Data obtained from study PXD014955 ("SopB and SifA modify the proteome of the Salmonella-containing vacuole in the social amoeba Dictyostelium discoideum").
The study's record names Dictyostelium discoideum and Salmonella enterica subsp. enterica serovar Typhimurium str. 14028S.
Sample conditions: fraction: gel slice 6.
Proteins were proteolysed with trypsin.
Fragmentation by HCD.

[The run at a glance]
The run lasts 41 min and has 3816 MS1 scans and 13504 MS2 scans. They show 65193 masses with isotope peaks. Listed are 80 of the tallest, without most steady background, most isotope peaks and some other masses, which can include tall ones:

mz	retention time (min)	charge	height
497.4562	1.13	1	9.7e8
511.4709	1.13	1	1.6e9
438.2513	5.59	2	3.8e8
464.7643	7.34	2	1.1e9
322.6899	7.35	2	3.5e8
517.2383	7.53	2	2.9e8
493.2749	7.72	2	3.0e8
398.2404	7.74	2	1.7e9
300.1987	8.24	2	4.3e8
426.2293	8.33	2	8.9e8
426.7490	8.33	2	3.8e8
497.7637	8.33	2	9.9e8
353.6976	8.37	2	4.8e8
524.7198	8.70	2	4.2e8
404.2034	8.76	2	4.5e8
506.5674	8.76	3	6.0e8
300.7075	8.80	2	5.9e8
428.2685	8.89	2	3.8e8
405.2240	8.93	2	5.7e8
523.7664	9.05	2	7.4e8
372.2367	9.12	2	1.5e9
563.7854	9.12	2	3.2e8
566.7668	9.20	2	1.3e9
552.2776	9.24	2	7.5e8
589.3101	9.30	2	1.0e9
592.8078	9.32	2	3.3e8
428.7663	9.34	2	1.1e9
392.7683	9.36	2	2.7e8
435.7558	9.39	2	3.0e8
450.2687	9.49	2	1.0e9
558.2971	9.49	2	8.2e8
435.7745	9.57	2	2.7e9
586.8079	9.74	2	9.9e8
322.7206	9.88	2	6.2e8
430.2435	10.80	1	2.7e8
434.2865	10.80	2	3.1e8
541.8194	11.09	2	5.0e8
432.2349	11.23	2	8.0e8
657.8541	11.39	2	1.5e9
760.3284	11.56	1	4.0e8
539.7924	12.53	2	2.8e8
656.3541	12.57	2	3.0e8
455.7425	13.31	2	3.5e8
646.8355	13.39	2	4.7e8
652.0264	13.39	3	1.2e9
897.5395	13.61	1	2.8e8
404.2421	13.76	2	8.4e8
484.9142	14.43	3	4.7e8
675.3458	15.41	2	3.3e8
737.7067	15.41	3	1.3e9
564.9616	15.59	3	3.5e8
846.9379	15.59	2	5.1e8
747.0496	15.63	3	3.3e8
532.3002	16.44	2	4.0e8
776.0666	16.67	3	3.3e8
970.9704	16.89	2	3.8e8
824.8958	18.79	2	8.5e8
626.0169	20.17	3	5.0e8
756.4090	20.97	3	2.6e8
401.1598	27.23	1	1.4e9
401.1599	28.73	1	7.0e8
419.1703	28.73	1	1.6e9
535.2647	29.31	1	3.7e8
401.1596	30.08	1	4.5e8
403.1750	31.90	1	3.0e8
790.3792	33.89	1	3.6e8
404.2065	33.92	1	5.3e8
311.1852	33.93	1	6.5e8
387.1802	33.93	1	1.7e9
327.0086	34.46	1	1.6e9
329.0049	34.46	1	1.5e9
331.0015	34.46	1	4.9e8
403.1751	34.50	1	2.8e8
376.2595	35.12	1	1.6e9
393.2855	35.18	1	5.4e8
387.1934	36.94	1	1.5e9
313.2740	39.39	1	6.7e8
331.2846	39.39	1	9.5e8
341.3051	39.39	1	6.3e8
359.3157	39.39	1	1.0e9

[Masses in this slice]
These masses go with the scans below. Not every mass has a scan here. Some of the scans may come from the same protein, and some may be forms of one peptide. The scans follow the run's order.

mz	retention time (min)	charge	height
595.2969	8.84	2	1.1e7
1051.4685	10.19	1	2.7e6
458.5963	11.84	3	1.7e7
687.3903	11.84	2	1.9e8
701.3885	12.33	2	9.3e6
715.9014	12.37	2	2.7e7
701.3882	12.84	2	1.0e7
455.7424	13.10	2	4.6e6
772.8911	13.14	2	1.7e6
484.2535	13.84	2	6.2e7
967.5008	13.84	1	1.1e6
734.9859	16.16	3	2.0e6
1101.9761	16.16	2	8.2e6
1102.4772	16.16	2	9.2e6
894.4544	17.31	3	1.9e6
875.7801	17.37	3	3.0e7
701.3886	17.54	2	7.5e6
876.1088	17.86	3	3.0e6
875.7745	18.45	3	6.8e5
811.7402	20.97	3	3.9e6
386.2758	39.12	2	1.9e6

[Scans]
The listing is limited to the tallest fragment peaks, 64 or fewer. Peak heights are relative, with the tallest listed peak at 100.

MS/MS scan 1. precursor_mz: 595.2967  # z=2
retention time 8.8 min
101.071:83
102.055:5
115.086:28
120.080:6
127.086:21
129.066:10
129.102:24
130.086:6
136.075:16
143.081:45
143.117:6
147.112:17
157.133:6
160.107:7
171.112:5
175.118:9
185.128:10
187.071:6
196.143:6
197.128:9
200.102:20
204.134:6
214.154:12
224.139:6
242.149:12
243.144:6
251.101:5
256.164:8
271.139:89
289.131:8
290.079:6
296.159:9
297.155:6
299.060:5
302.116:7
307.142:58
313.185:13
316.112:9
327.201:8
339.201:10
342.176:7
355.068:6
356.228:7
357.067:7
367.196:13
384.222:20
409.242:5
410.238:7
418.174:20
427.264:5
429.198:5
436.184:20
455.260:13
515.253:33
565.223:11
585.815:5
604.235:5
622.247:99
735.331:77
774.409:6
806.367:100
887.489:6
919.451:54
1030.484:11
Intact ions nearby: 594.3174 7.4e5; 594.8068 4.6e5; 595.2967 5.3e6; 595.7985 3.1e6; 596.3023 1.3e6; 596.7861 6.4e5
Candidates, best first:
1. AAQLALGEEC[+57.0215]K	0.99
Matched peaks:
mz,ion
806.367,y7+
622.247,y5+
271.139,b3+
101.071,imm Q
735.331,y6+
307.142,y2+
919.451,y8+
143.081,b2+
515.253,y9-H2O++
115.086,a2+
129.102,y1-H2O+
200.102,AQ internal
384.222,b4+
436.184,y3+
418.174,y3-H2O+
147.112,y1+
313.185,AQL internal
367.196,b4-NH3+
455.260,b5+
214.154,QL-CO internal
242.149,QL internal
565.223,y4+
1030.484,y9-NH3+
185.128,LA internal
316.112,GEE internal
289.131,y2-H2O+
356.228,a4+
143.117,LG-CO internal
130.086,y1-NH3+
157.133,LA-CO internal
187.071,GE internal
290.079,EC[+57.0215] internal
243.144,a3+
427.264,a5+
171.112,LG internal
102.055,imm E
429.198,LGEE internal
604.235,y5-H2O+

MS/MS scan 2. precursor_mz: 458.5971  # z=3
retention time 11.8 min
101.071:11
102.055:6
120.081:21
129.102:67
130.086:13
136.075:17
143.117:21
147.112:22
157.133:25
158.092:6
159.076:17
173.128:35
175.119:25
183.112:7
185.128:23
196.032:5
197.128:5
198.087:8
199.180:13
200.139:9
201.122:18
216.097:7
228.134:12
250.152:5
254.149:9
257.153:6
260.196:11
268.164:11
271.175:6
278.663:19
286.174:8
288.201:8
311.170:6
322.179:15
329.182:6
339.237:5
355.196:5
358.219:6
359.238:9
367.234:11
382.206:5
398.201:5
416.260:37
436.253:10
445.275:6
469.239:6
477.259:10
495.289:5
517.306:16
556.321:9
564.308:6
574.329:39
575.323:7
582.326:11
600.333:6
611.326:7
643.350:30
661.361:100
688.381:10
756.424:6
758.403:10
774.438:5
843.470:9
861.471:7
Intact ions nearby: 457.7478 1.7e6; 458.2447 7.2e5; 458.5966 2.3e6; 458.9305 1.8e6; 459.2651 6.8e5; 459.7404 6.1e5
Candidates, best first:
1. IATVQSISGTGALR	0.99
Matched peaks:
mz,ion
661.361,y7+
574.329,y6+
416.260,y4+
173.128,TV-CO internal
643.350,y7-H2O+
175.119,y1+
157.133,a2+
185.128,b2+
278.663,y6-H2O++
201.122,TV internal
159.076,GT internal
517.306,y5+
322.179,y7-H2O++
228.134,VQ internal
101.071,imm Q
367.234,b4-H2O+
582.326,b6-H2O+
268.164,b3-H2O+
556.321,y6-H2O+
200.139,VQ-CO internal
359.238,y3+
843.470,y9-H2O+
286.174,b3+
198.087,QS-H2O internal
288.201,y2+
183.112,TV-H2O internal
216.097,QS internal
861.471,y9+
329.182,TVQ internal
158.092,y1-NH3+
271.175,y2-NH3+
756.424,y8-H2O+
600.333,b6+
311.170,TVQ-H2O internal
774.438,y8+
495.289,b5-H2O+
250.152,y5-H2O++

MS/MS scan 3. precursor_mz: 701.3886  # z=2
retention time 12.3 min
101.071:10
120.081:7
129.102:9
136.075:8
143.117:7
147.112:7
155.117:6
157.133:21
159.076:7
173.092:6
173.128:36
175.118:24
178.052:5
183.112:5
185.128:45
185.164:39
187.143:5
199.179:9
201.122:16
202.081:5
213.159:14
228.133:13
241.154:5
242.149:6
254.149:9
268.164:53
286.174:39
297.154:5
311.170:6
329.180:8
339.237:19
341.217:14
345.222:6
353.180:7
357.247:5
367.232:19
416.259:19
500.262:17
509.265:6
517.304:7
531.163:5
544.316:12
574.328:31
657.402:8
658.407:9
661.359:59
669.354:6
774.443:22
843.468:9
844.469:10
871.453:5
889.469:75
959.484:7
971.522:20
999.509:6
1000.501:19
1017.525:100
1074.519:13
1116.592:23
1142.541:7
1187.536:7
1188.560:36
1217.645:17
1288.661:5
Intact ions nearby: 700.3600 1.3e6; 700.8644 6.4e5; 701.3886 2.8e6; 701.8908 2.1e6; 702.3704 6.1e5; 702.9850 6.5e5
Compared with scan 2, the neutral mass is about 27.99 Da heavier. Recurring here: that scan's b2+, b3+, y1+, y4+, y5+, y6+, y7+ and y8+. Moved by the same mass: that scan's y9+ to 889.469.
Candidates, best first:
1. IATVQS[+27.9949]ISGTGALR	0.90
Matched peaks:
mz,ion
1017.525,y10+
889.469,y9+
661.359,y7+
268.164,b3-H2O+
185.128,b2+
286.174,b3+
173.128,TV-CO internal
574.328,y6+
175.118,y1+
1116.592,y11+
774.443,y8+
157.133,a2+
367.232,b4-H2O+
416.259,y4+
1000.501,y10-NH3+
1217.645,y12+
500.262,y10-H2O++
201.122,TV internal
228.133,VQ internal
101.071,imm Q
329.180,TVQ internal
159.076,GT internal
517.304,y5+
999.509,y10-H2O+
173.092,AT internal
242.149,GAL internal
509.265,y10++
311.170,TVQ-H2O internal
871.453,y9-H2O+
183.112,TV-H2O internal

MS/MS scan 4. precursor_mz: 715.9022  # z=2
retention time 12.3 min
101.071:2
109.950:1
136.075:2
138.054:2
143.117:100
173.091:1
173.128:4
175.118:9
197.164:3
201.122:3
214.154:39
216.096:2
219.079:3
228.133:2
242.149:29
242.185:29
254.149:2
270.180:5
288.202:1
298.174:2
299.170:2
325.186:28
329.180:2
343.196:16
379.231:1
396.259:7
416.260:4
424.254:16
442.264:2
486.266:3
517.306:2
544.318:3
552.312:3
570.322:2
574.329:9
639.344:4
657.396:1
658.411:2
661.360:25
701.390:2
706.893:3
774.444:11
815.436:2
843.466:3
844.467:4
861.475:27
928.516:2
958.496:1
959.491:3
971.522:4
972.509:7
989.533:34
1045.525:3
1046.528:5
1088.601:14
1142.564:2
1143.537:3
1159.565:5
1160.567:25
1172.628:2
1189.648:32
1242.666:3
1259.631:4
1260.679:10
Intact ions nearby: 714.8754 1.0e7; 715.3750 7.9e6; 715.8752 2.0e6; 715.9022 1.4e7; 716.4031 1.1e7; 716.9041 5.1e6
Compared with scan 2, the neutral mass is about 57.02 Da heavier. The peaks in common include scan 2's y1+, y2+, y4+, y5+, y6+, y7+, y8+ and y9+. Shifted by that mass: that scan's b2+ to 242.149, b3+ to 343.196.
Candidates, best first:
1. [+57.0215]-IATVQSISGTGALR	0.75
Matched peaks:
mz,ion
143.117,a1+
214.154,a2+
989.533,y10+
1189.648,y12+
242.149,b2+
325.186,b3-H2O+
861.475,y9+
661.360,y7+
424.254,b4-H2O+
343.196,b3+
1088.601,y11+
774.444,y8+
1260.679,y13+
574.329,y6+
175.118,y1+
972.509,y10-NH3+
416.260,y4+
639.344,b6-H2O+
173.128,TV-CO internal
971.522,y10-H2O+
1242.666,y13-H2O+
201.122,TV internal
706.893,precursor-H2O++
843.466,y9-H2O+
552.312,b5-H2O+
486.266,y10-H2O++
101.071,imm Q
329.180,TVQ internal
228.133,VQ internal
1172.628,y12-NH3+
517.306,y5+
216.096,QS internal
570.322,b5+
442.264,b4+
173.091,AT internal
288.202,y2+

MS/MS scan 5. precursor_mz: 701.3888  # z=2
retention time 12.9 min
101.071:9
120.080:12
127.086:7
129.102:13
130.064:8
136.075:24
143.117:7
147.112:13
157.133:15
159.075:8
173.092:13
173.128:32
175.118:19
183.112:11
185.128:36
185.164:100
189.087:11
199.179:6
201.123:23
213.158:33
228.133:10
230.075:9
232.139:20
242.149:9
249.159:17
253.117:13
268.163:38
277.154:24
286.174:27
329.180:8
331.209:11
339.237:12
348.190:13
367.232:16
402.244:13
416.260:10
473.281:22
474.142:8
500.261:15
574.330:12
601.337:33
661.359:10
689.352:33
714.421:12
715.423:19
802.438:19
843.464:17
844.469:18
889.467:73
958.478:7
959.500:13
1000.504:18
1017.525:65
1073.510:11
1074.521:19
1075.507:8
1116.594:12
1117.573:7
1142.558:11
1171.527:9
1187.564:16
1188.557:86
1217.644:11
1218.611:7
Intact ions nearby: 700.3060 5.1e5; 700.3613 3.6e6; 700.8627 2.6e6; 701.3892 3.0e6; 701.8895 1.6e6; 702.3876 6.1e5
Same precursor as scan 3. A modification may sit on another residue here, which would move the fragments between the two sites. Shared peaks include scan 3's b3+, y1+, y4+, y6+, y9+, y10+, y11+ and y12+.
Candidates, best first:
1. IATVQSIS[+27.9949]GTGALR	0.85
Matched peaks:
mz,ion
889.467,y9+
1017.525,y10+
268.163,b3-H2O+
185.128,b2+
689.352,y7+
286.174,b3+
175.118,y1+
802.438,y8+
1000.504,y10-NH3+
367.232,b4-H2O+
500.261,y10-H2O++
157.133,a2+
574.330,y6+
1116.594,y11+
1217.644,y12+
416.260,y4+
101.071,imm Q
242.149,GAL internal
329.180,TVQ internal

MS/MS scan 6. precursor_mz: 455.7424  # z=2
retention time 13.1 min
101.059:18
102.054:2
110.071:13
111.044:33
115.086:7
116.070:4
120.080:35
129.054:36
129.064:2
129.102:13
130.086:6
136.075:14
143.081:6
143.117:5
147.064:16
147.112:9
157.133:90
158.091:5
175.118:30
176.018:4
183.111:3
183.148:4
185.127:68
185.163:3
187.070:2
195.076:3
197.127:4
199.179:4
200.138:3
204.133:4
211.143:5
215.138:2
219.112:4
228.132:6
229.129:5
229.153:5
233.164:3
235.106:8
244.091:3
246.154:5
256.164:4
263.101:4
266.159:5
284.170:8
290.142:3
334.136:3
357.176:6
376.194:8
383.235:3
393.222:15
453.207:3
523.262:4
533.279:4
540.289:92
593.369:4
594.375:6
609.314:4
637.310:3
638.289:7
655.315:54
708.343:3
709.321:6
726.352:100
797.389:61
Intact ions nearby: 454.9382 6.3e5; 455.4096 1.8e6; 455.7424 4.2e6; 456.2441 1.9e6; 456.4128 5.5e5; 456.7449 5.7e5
Candidates, best first:
1. IAADFFAR	0.99
Matched peaks:
mz,ion
726.352,y6+
540.289,y4+
157.133,a2+
185.127,b2+
797.389,y7+
655.315,y5+
120.080,imm F
175.118,y1+
393.222,y3+
235.106,DF-CO internal
376.194,y3-NH3+
638.289,y5-NH3+
115.086,AA-CO internal
709.321,y6-NH3+
143.081,AA internal
229.129,y2-NH3+
246.154,y2+
158.091,y1-NH3+
219.112,FA internal
256.164,b3+
263.101,DF internal
523.262,y4-NH3+
637.310,y5-H2O+
334.136,ADF internal
708.343,y6-H2O+
187.070,AD internal

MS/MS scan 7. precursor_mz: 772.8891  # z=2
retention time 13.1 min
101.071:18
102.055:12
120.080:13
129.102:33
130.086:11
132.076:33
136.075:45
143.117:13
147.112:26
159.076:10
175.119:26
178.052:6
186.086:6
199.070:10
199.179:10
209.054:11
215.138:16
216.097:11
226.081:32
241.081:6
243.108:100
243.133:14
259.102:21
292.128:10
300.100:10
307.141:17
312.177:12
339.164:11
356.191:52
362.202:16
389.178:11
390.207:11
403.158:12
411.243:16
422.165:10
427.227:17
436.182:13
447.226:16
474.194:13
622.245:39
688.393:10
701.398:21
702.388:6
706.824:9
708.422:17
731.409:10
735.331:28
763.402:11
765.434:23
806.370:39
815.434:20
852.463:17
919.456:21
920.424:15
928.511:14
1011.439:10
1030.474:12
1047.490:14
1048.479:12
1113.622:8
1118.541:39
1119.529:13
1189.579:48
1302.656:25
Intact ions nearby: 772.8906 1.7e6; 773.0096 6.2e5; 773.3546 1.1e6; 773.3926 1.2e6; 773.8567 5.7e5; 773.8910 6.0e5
Relative to scan 1, the neutral mass is about 355.18 Da heavier. The peaks in common include that scan's y1+, y2+, y3+, y5+, y6+, y7+ and y8+.
Candidates, best first:
1. NQLAAQLALGEEC[+57.0215]K	0.99
Matched peaks:
mz,ion
243.108,b2+
356.191,b3+
1189.579,y11+
622.245,y5+
1118.541,y10+
806.370,y7+
129.102,y1-H2O+
226.081,b2-NH3+
735.331,y6+
147.112,y1+
1302.656,y12+
919.456,y8+
101.071,imm Q
307.141,y2+
427.227,b4+
1047.490,y9+
436.182,y3+
1030.474,y9-NH3+
102.055,imm E
339.164,b3-NH3+
130.086,y1-NH3+

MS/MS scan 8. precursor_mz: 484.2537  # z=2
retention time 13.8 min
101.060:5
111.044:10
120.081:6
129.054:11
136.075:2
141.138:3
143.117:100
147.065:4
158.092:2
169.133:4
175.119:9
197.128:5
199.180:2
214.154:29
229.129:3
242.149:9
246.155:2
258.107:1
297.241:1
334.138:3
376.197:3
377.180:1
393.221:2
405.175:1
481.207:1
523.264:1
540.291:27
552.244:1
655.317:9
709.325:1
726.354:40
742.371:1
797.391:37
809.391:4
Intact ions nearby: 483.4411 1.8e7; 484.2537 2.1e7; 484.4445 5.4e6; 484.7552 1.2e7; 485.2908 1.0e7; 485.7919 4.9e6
Relative to scan 6, this peptide measures about 57.02 Da heavier. Shared peaks include that scan's y1+, y2+, y3+, y4+, y5+, y6+ and y7+. Moved by the same mass: scan 6's b2+ to 242.149.
Candidates, best first:
1. [+57.0215]-IAADFFAR	0.85
Matched peaks:
mz,ion
143.117,a1+
726.354,y6+
797.391,y7+
214.154,a2+
540.291,y4+
655.317,y5+
175.119,y1+
242.149,b2+
120.081,imm F
334.138,ADF internal
376.197,y3-NH3+
229.129,y2-NH3+
393.221,y3+
246.155,y2+
158.092,y1-NH3+
481.207,ADFF internal
258.107,AAD internal
523.264,y4-NH3+
405.175,AADF internal
709.325,y6-NH3+

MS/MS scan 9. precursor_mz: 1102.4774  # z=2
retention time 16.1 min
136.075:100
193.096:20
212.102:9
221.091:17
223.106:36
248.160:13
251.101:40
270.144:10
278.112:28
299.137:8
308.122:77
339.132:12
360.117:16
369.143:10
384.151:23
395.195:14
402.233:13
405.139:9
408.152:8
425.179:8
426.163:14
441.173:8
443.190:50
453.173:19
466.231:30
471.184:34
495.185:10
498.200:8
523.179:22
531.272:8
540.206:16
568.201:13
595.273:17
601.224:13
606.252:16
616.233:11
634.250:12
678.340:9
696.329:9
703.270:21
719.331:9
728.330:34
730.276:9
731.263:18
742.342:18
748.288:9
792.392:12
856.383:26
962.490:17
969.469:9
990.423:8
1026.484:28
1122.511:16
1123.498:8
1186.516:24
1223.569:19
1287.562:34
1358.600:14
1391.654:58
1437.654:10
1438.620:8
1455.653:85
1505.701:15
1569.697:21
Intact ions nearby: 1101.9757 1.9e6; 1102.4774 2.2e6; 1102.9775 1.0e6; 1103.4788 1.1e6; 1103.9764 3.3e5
Candidates, best first:
1. SYGYYNPATC[+57.0215]GLNFEAM[+15.9949]TK isolated at M+1	0.99
Matched peaks:
mz,ion
136.075,imm Y
1455.653,y13+
308.122,b3+
1391.654,y13-CH4SO+
443.190,a4+
251.101,b2+
223.106,a2+
1287.562,y11+
728.330,y13++
471.184,b4+
466.231,y4+
278.112,YN internal
1026.484,y9+
856.383,y7+
1186.516,y10+
384.151,YGY internal
1569.697,y14+
193.096,YG-CO internal
453.173,b4-H2O+
1223.569,y11-CH4SO+
731.263,b6-NH3+
742.342,y6+
595.273,y5+
962.490,y9-CH4SO+
221.091,YG internal
606.252,a5+
1122.511,y10-CH4SO+
1505.701,y14-CH4SO+
395.195,y3+
1358.600,y12+
402.233,y4-CH4SO+
248.160,y2+
634.250,b5+
616.233,b5-H2O+
495.185,FEAM[+15.9949] internal
1437.654,y13-H2O+
270.144,PAT internal
212.102,NP internal
969.469,y8+
696.329,y13-CH4SO++
678.340,y6-CH4SO+
719.331,y13-H2O++
730.276,b6-H2O+
748.288,b6+
498.200,GYYN internal
531.272,y5-CH4SO+
1438.620,y13-NH3+
441.173,YYN internal

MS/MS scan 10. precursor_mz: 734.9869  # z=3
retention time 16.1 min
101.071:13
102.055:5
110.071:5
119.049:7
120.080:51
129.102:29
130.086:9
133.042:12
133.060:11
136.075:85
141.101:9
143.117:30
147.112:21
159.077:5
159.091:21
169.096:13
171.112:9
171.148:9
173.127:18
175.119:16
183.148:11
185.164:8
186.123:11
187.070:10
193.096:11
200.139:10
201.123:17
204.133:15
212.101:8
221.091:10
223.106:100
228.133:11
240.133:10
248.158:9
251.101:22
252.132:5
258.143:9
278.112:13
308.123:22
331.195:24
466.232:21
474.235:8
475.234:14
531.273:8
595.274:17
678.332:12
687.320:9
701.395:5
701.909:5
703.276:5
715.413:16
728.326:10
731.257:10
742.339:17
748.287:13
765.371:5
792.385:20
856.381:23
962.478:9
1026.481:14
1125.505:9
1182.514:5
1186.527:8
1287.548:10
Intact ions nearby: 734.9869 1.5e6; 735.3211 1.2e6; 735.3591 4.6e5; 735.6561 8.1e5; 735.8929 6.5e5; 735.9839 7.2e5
Candidates, best first:
1. SYGYYNPATC[+57.0215]GLNFEAM[+15.9949]TK	0.99
Matched peaks:
mz,ion
223.106,a2+
136.075,imm Y
120.080,imm F
143.117,GL-CO internal
129.102,y1-H2O+
331.195,y3-CH4SO+
856.381,y7+
251.101,b2+
308.123,b3+
466.232,y4+
147.112,y1+
792.385,y7-CH4SO+
595.274,y5+
742.339,y6+
1026.481,y9+
169.096,PA internal
748.287,b6+
278.112,YN internal
133.042,imm C(cam)
193.096,YG-CO internal
228.133,LN internal
221.091,YG internal
1287.548,y11+
728.326,y13++
200.139,LN-CO internal
731.257,b6-NH3+
141.101,PA-CO internal
248.158,y2+
171.112,GL internal
130.086,y1-NH3+
531.273,y5-CH4SO+
1186.527,y10+
212.101,NP internal
102.055,imm E

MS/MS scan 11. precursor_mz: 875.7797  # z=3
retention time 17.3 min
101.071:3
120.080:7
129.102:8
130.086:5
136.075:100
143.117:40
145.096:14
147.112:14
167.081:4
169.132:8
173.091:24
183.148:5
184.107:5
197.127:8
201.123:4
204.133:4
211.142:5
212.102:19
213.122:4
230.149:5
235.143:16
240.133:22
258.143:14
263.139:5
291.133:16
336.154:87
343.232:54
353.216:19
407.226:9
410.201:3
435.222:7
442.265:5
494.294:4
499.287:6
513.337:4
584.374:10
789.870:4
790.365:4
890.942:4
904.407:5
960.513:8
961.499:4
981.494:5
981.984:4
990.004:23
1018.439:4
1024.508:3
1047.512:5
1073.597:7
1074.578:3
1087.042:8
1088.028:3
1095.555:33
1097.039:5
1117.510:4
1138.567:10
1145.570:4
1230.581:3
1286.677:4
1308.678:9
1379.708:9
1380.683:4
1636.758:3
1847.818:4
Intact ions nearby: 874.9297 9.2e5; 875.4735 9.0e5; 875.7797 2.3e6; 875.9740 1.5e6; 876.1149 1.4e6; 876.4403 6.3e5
Candidates, best first:
1. TAYVPNPTWGNHNVIFNDAGIPVK isolated at M+1	0.90
Matched peaks:
mz,ion
136.075,imm Y
336.154,b3+
343.232,y3+
1095.555,y20++
173.091,b2+
990.004,y18++
212.102,PN internal
235.143,YV-CO internal
145.096,a2+
147.112,y1+
584.374,y6+
407.226,y8++
960.513,y9+
1087.042,y20-NH3++
197.127,VP internal
169.132,VP-CO internal
129.102,y1-H2O+
1073.597,y10+
120.080,imm F
435.222,b4+
263.139,YV internal
981.494,y18-NH3++
183.148,IP-CO internal
211.142,IP internal
130.086,y1-NH3+
184.107,PN-CO internal
513.337,y5+
410.201,PNPT internal

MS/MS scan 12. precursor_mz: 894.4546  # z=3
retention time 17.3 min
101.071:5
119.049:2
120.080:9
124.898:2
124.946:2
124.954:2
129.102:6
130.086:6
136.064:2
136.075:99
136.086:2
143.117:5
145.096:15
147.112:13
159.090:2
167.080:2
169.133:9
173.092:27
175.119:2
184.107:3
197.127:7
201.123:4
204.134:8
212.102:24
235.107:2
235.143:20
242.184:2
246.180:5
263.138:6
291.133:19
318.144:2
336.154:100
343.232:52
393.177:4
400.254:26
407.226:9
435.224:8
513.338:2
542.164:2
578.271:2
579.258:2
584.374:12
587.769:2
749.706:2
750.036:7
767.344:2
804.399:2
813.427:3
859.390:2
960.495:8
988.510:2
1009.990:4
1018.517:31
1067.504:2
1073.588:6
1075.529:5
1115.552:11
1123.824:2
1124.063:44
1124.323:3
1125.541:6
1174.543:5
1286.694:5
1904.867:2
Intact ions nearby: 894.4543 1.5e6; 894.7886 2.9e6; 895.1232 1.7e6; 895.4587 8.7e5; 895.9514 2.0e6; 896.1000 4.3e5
Candidates, best first:
1. TAYVPNPTWGNH[+57.0215]NVIFNDAGIPVK	0.65
Matched peaks:
mz,ion
336.154,b3+
136.075,imm Y
343.232,y3+
1124.063,y20++
1018.517,y18++
173.092,b2+
212.102,PN internal
235.143,YV-CO internal
145.096,a2+
147.112,y1+
584.374,y6+
1115.552,y20-NH3++
407.226,y8++
120.080,imm F
169.133,VP-CO internal
435.224,b4+
197.127,VP internal
130.086,y1-NH3+
1073.588,y10+
129.102,y1-H2O+
263.138,YV internal
1286.694,y12+
1075.529,y19++
246.180,y2+
184.107,PN-CO internal
235.107,AY internal
513.338,y5+
159.090,imm W
318.144,b3-H2O+

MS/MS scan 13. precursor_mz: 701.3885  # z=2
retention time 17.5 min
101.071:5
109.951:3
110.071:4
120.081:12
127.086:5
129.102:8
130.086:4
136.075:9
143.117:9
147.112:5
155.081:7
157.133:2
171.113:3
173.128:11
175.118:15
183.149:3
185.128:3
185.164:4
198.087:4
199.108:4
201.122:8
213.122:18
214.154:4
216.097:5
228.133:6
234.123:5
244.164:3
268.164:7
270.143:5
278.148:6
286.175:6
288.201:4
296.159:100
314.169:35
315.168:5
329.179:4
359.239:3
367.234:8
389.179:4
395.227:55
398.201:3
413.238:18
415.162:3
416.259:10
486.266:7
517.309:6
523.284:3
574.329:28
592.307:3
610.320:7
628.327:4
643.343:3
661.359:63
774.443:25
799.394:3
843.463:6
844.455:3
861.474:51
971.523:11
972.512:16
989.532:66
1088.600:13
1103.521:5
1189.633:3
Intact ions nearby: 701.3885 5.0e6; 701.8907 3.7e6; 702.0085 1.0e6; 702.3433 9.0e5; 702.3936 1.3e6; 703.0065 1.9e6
Same precursor as scan 3, but 5 min later. A modification may sit on another residue here, which would move the fragments between the two sites. The peaks in common include that scan's y1+, y4+, y5+, y6+, y7+ and y8+.
Candidates, best first:
1. [+27.9949]-IATVQSISGTGALR	0.90
Matched peaks:
mz,ion
296.159,b3-H2O+
989.532,y10+
661.359,y7+
395.227,b4-H2O+
861.474,y9+
314.169,b3+
574.329,y6+
774.443,y8+
413.238,b4+
213.122,b2+
972.512,y10-NH3+
175.118,y1+
1088.600,y11+
971.523,y10-H2O+
173.128,TV-CO internal
416.259,y4+
201.122,TV internal
610.320,b6-H2O+
486.266,y10-H2O++
228.133,VQ internal
286.175,a3+
843.463,y9-H2O+
517.309,y5+
101.071,imm Q
216.097,QS internal
288.201,y2+
198.087,QS-H2O internal
329.179,TVQ internal
628.327,b6+
359.239,y3+
643.343,y7-H2O+
523.284,b5-H2O+
844.455,y9-NH3+
185.128,a2+

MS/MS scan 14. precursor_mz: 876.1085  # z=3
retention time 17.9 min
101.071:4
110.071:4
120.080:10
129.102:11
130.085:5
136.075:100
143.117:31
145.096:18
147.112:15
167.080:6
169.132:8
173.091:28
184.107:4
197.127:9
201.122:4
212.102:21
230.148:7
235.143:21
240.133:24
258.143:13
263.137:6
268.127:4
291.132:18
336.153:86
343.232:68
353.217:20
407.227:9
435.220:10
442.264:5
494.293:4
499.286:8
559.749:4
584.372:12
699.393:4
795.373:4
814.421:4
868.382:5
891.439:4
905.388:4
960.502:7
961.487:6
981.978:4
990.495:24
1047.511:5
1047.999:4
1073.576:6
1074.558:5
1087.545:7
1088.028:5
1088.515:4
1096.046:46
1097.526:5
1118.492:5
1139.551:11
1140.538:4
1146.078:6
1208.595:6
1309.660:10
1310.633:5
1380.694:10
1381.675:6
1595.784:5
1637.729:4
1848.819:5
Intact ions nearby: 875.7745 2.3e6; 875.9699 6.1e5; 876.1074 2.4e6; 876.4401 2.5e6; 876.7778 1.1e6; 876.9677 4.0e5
Candidates, best first:
1. TAYVPNPTWGNHNVIFN[+0.9840]DAGIPVK isolated at M+1	0.75
2. TAYVPNPTWGNHN[+0.9840]VIFNDAGIPVK isolated at M+1	0.05
3. TAYVPNPTWGN[+0.9840]HNVIFNDAGIPVK isolated at M+1	0.05
Matched peaks (best match):
mz,ion
136.075,imm Y
336.153,b3+
343.232,y3+
1096.046,y20++
173.091,b2+
990.495,y18++
235.143,YV-CO internal
212.102,PN internal
145.096,a2+
147.112,y1+
584.372,y6+
129.102,y1-H2O+
435.220,b4+
120.080,imm F
407.227,a4+
197.127,VP internal
169.132,VP-CO internal
263.137,YV internal
961.487,y9+
130.085,y1-NH3+
1047.511,y19++
981.978,y18-NH3++
699.393,y7+
891.439,y16++
814.421,y8+
184.107,PN-CO internal
110.071,imm H

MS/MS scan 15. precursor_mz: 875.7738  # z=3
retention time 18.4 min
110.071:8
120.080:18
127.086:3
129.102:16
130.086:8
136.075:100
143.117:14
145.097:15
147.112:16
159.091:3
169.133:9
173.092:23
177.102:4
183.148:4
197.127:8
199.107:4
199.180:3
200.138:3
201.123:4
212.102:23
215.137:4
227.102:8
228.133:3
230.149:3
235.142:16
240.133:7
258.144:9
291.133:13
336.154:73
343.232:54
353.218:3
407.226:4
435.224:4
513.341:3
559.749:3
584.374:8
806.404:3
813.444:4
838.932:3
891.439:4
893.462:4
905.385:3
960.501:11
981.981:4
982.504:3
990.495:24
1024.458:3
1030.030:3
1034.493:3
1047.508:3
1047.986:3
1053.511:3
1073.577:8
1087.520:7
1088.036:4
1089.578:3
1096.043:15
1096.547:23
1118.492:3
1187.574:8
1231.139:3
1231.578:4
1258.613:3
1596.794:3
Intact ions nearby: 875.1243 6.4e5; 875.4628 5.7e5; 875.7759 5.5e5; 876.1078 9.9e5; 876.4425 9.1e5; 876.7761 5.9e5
Candidates, best first:
1. TAYVPNPTWGNHN[+0.9840]VIFNDAGIPVK	0.55
2. TAYVPNPTWGN[+0.9840]HNVIFNDAGIPVK	0.40
Matched peaks (best match):
mz,ion
136.075,imm Y
336.154,b3+
343.232,y3+
990.495,y18++
1096.547,y20++ M+1
173.092,b2+
212.102,PN internal
120.080,imm F
129.102,y1-H2O+
147.112,y1+
1096.043,y20++
145.097,a2+
960.501,y9+
169.133,VP-CO internal
110.071,imm H
584.374,y6+
197.127,VP internal
130.086,y1-NH3+
1087.520,b10+
407.226,y8++
199.107,PT internal
981.981,y18-NH3++
891.439,y16++
813.444,y8+
1231.578,b23-NH3++
435.224,b4+
159.091,imm W
1047.508,y19++
513.341,y5+
1047.986,b19-H2O++

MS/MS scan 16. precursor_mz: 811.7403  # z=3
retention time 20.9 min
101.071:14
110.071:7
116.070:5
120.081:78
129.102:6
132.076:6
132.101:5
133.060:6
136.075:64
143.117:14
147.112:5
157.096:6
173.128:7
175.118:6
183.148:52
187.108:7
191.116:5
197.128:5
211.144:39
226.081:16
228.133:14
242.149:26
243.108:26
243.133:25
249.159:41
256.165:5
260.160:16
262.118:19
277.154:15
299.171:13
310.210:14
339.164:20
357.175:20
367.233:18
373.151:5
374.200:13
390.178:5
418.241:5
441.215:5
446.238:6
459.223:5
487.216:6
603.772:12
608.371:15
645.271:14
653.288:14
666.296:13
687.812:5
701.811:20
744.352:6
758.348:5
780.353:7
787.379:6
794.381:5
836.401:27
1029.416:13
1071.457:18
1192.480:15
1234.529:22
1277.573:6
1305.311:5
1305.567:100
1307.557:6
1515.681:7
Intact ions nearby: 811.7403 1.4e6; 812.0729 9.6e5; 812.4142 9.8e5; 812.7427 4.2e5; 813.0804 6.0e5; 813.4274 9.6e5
Candidates, best first:
1. IYEANVDHEYAPIVGVAAFNQL	0.90
Matched peaks:
mz,ion
1305.567,b11+
120.081,imm F
136.075,imm Y
183.148,PI-CO internal
249.159,a2+
211.144,PI internal
836.401,b15++
243.108,NQ internal
242.149,y2-H2O+
243.133,y2-NH3+
1234.529,b10+
357.175,y3-NH3+
701.811,b12++
262.118,FN internal
1071.457,b9+
367.233,PIVG internal
260.160,y2+
277.154,b2+
228.133,GVA internal
310.210,PIV internal
653.288,b11++
101.071,imm Q
299.171,GVAA internal
374.200,y3+
1515.681,b13+
110.071,imm H
129.102,VG-CO internal
157.096,VG internal
1277.573,a11+
459.223,b4-H2O+
390.178,FNQ internal
758.348,b13++
132.101,y1+
256.165,VGV internal

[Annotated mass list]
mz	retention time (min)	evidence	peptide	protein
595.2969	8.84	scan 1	AAQLALGEEC[+57.0215]K	aatA
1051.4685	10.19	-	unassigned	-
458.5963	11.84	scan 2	IATVQSISGTGALR	aatA
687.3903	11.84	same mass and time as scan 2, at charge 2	IATVQSISGTGALR	aatA
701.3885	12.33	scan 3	IATVQS[+27.9949]ISGTGALR	aatA
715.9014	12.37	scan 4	[+57.0215]-IATVQSISGTGALR (uncertain)	aatA, if the peptide is right
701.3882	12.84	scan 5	IATVQSIS[+27.9949]GTGALR	aatA
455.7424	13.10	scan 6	IAADFFAR	aatA
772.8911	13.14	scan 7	NQLAAQLALGEEC[+57.0215]K	aatA
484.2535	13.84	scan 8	[+57.0215]-IAADFFAR	aatA
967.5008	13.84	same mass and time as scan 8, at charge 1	[+57.0215]-IAADFFAR	aatA
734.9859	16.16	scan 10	SYGYYNPATC[+57.0215]GLNFEAM[+15.9949]TK	aatA
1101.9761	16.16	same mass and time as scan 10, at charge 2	SYGYYNPATC[+57.0215]GLNFEAM[+15.9949]TK	aatA
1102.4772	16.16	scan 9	SYGYYNPATC[+57.0215]GLNFEAM[+15.9949]TK isolated at M+1	aatA
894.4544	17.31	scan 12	TAYVPNPTWGNH[+57.0215]NVIFNDAGIPVK (uncertain)	aatA, if the peptide is right
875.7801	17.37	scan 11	TAYVPNPTWGNHNVIFNDAGIPVK isolated at M+1	aatA
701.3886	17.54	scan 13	[+27.9949]-IATVQSISGTGALR	aatA
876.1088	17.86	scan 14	TAYVPNPTWGNHNVIFN[+0.9840]DAGIPVK isolated at M+1 (uncertain)	aatA
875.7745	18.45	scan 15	TAYVPNPTWGNHN[+0.9840]VIFNDAGIPVK (site uncertain)	aatA
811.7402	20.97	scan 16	IYEANVDHEYAPIVGVAAFNQL	aatA
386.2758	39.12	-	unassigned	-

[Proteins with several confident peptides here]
- Scans 1, 2, 3, 5, 6, 7, 8, 9, 10, 11, 13, 14, 15 and 16: 7 peptides of Aspartate aminotransferase, mitochondrial (aatA, Q55F21). These scans cover residues 82-114, 121-142 and 148-190 of its 426 residues. Scans 4 and 12 may belong here too.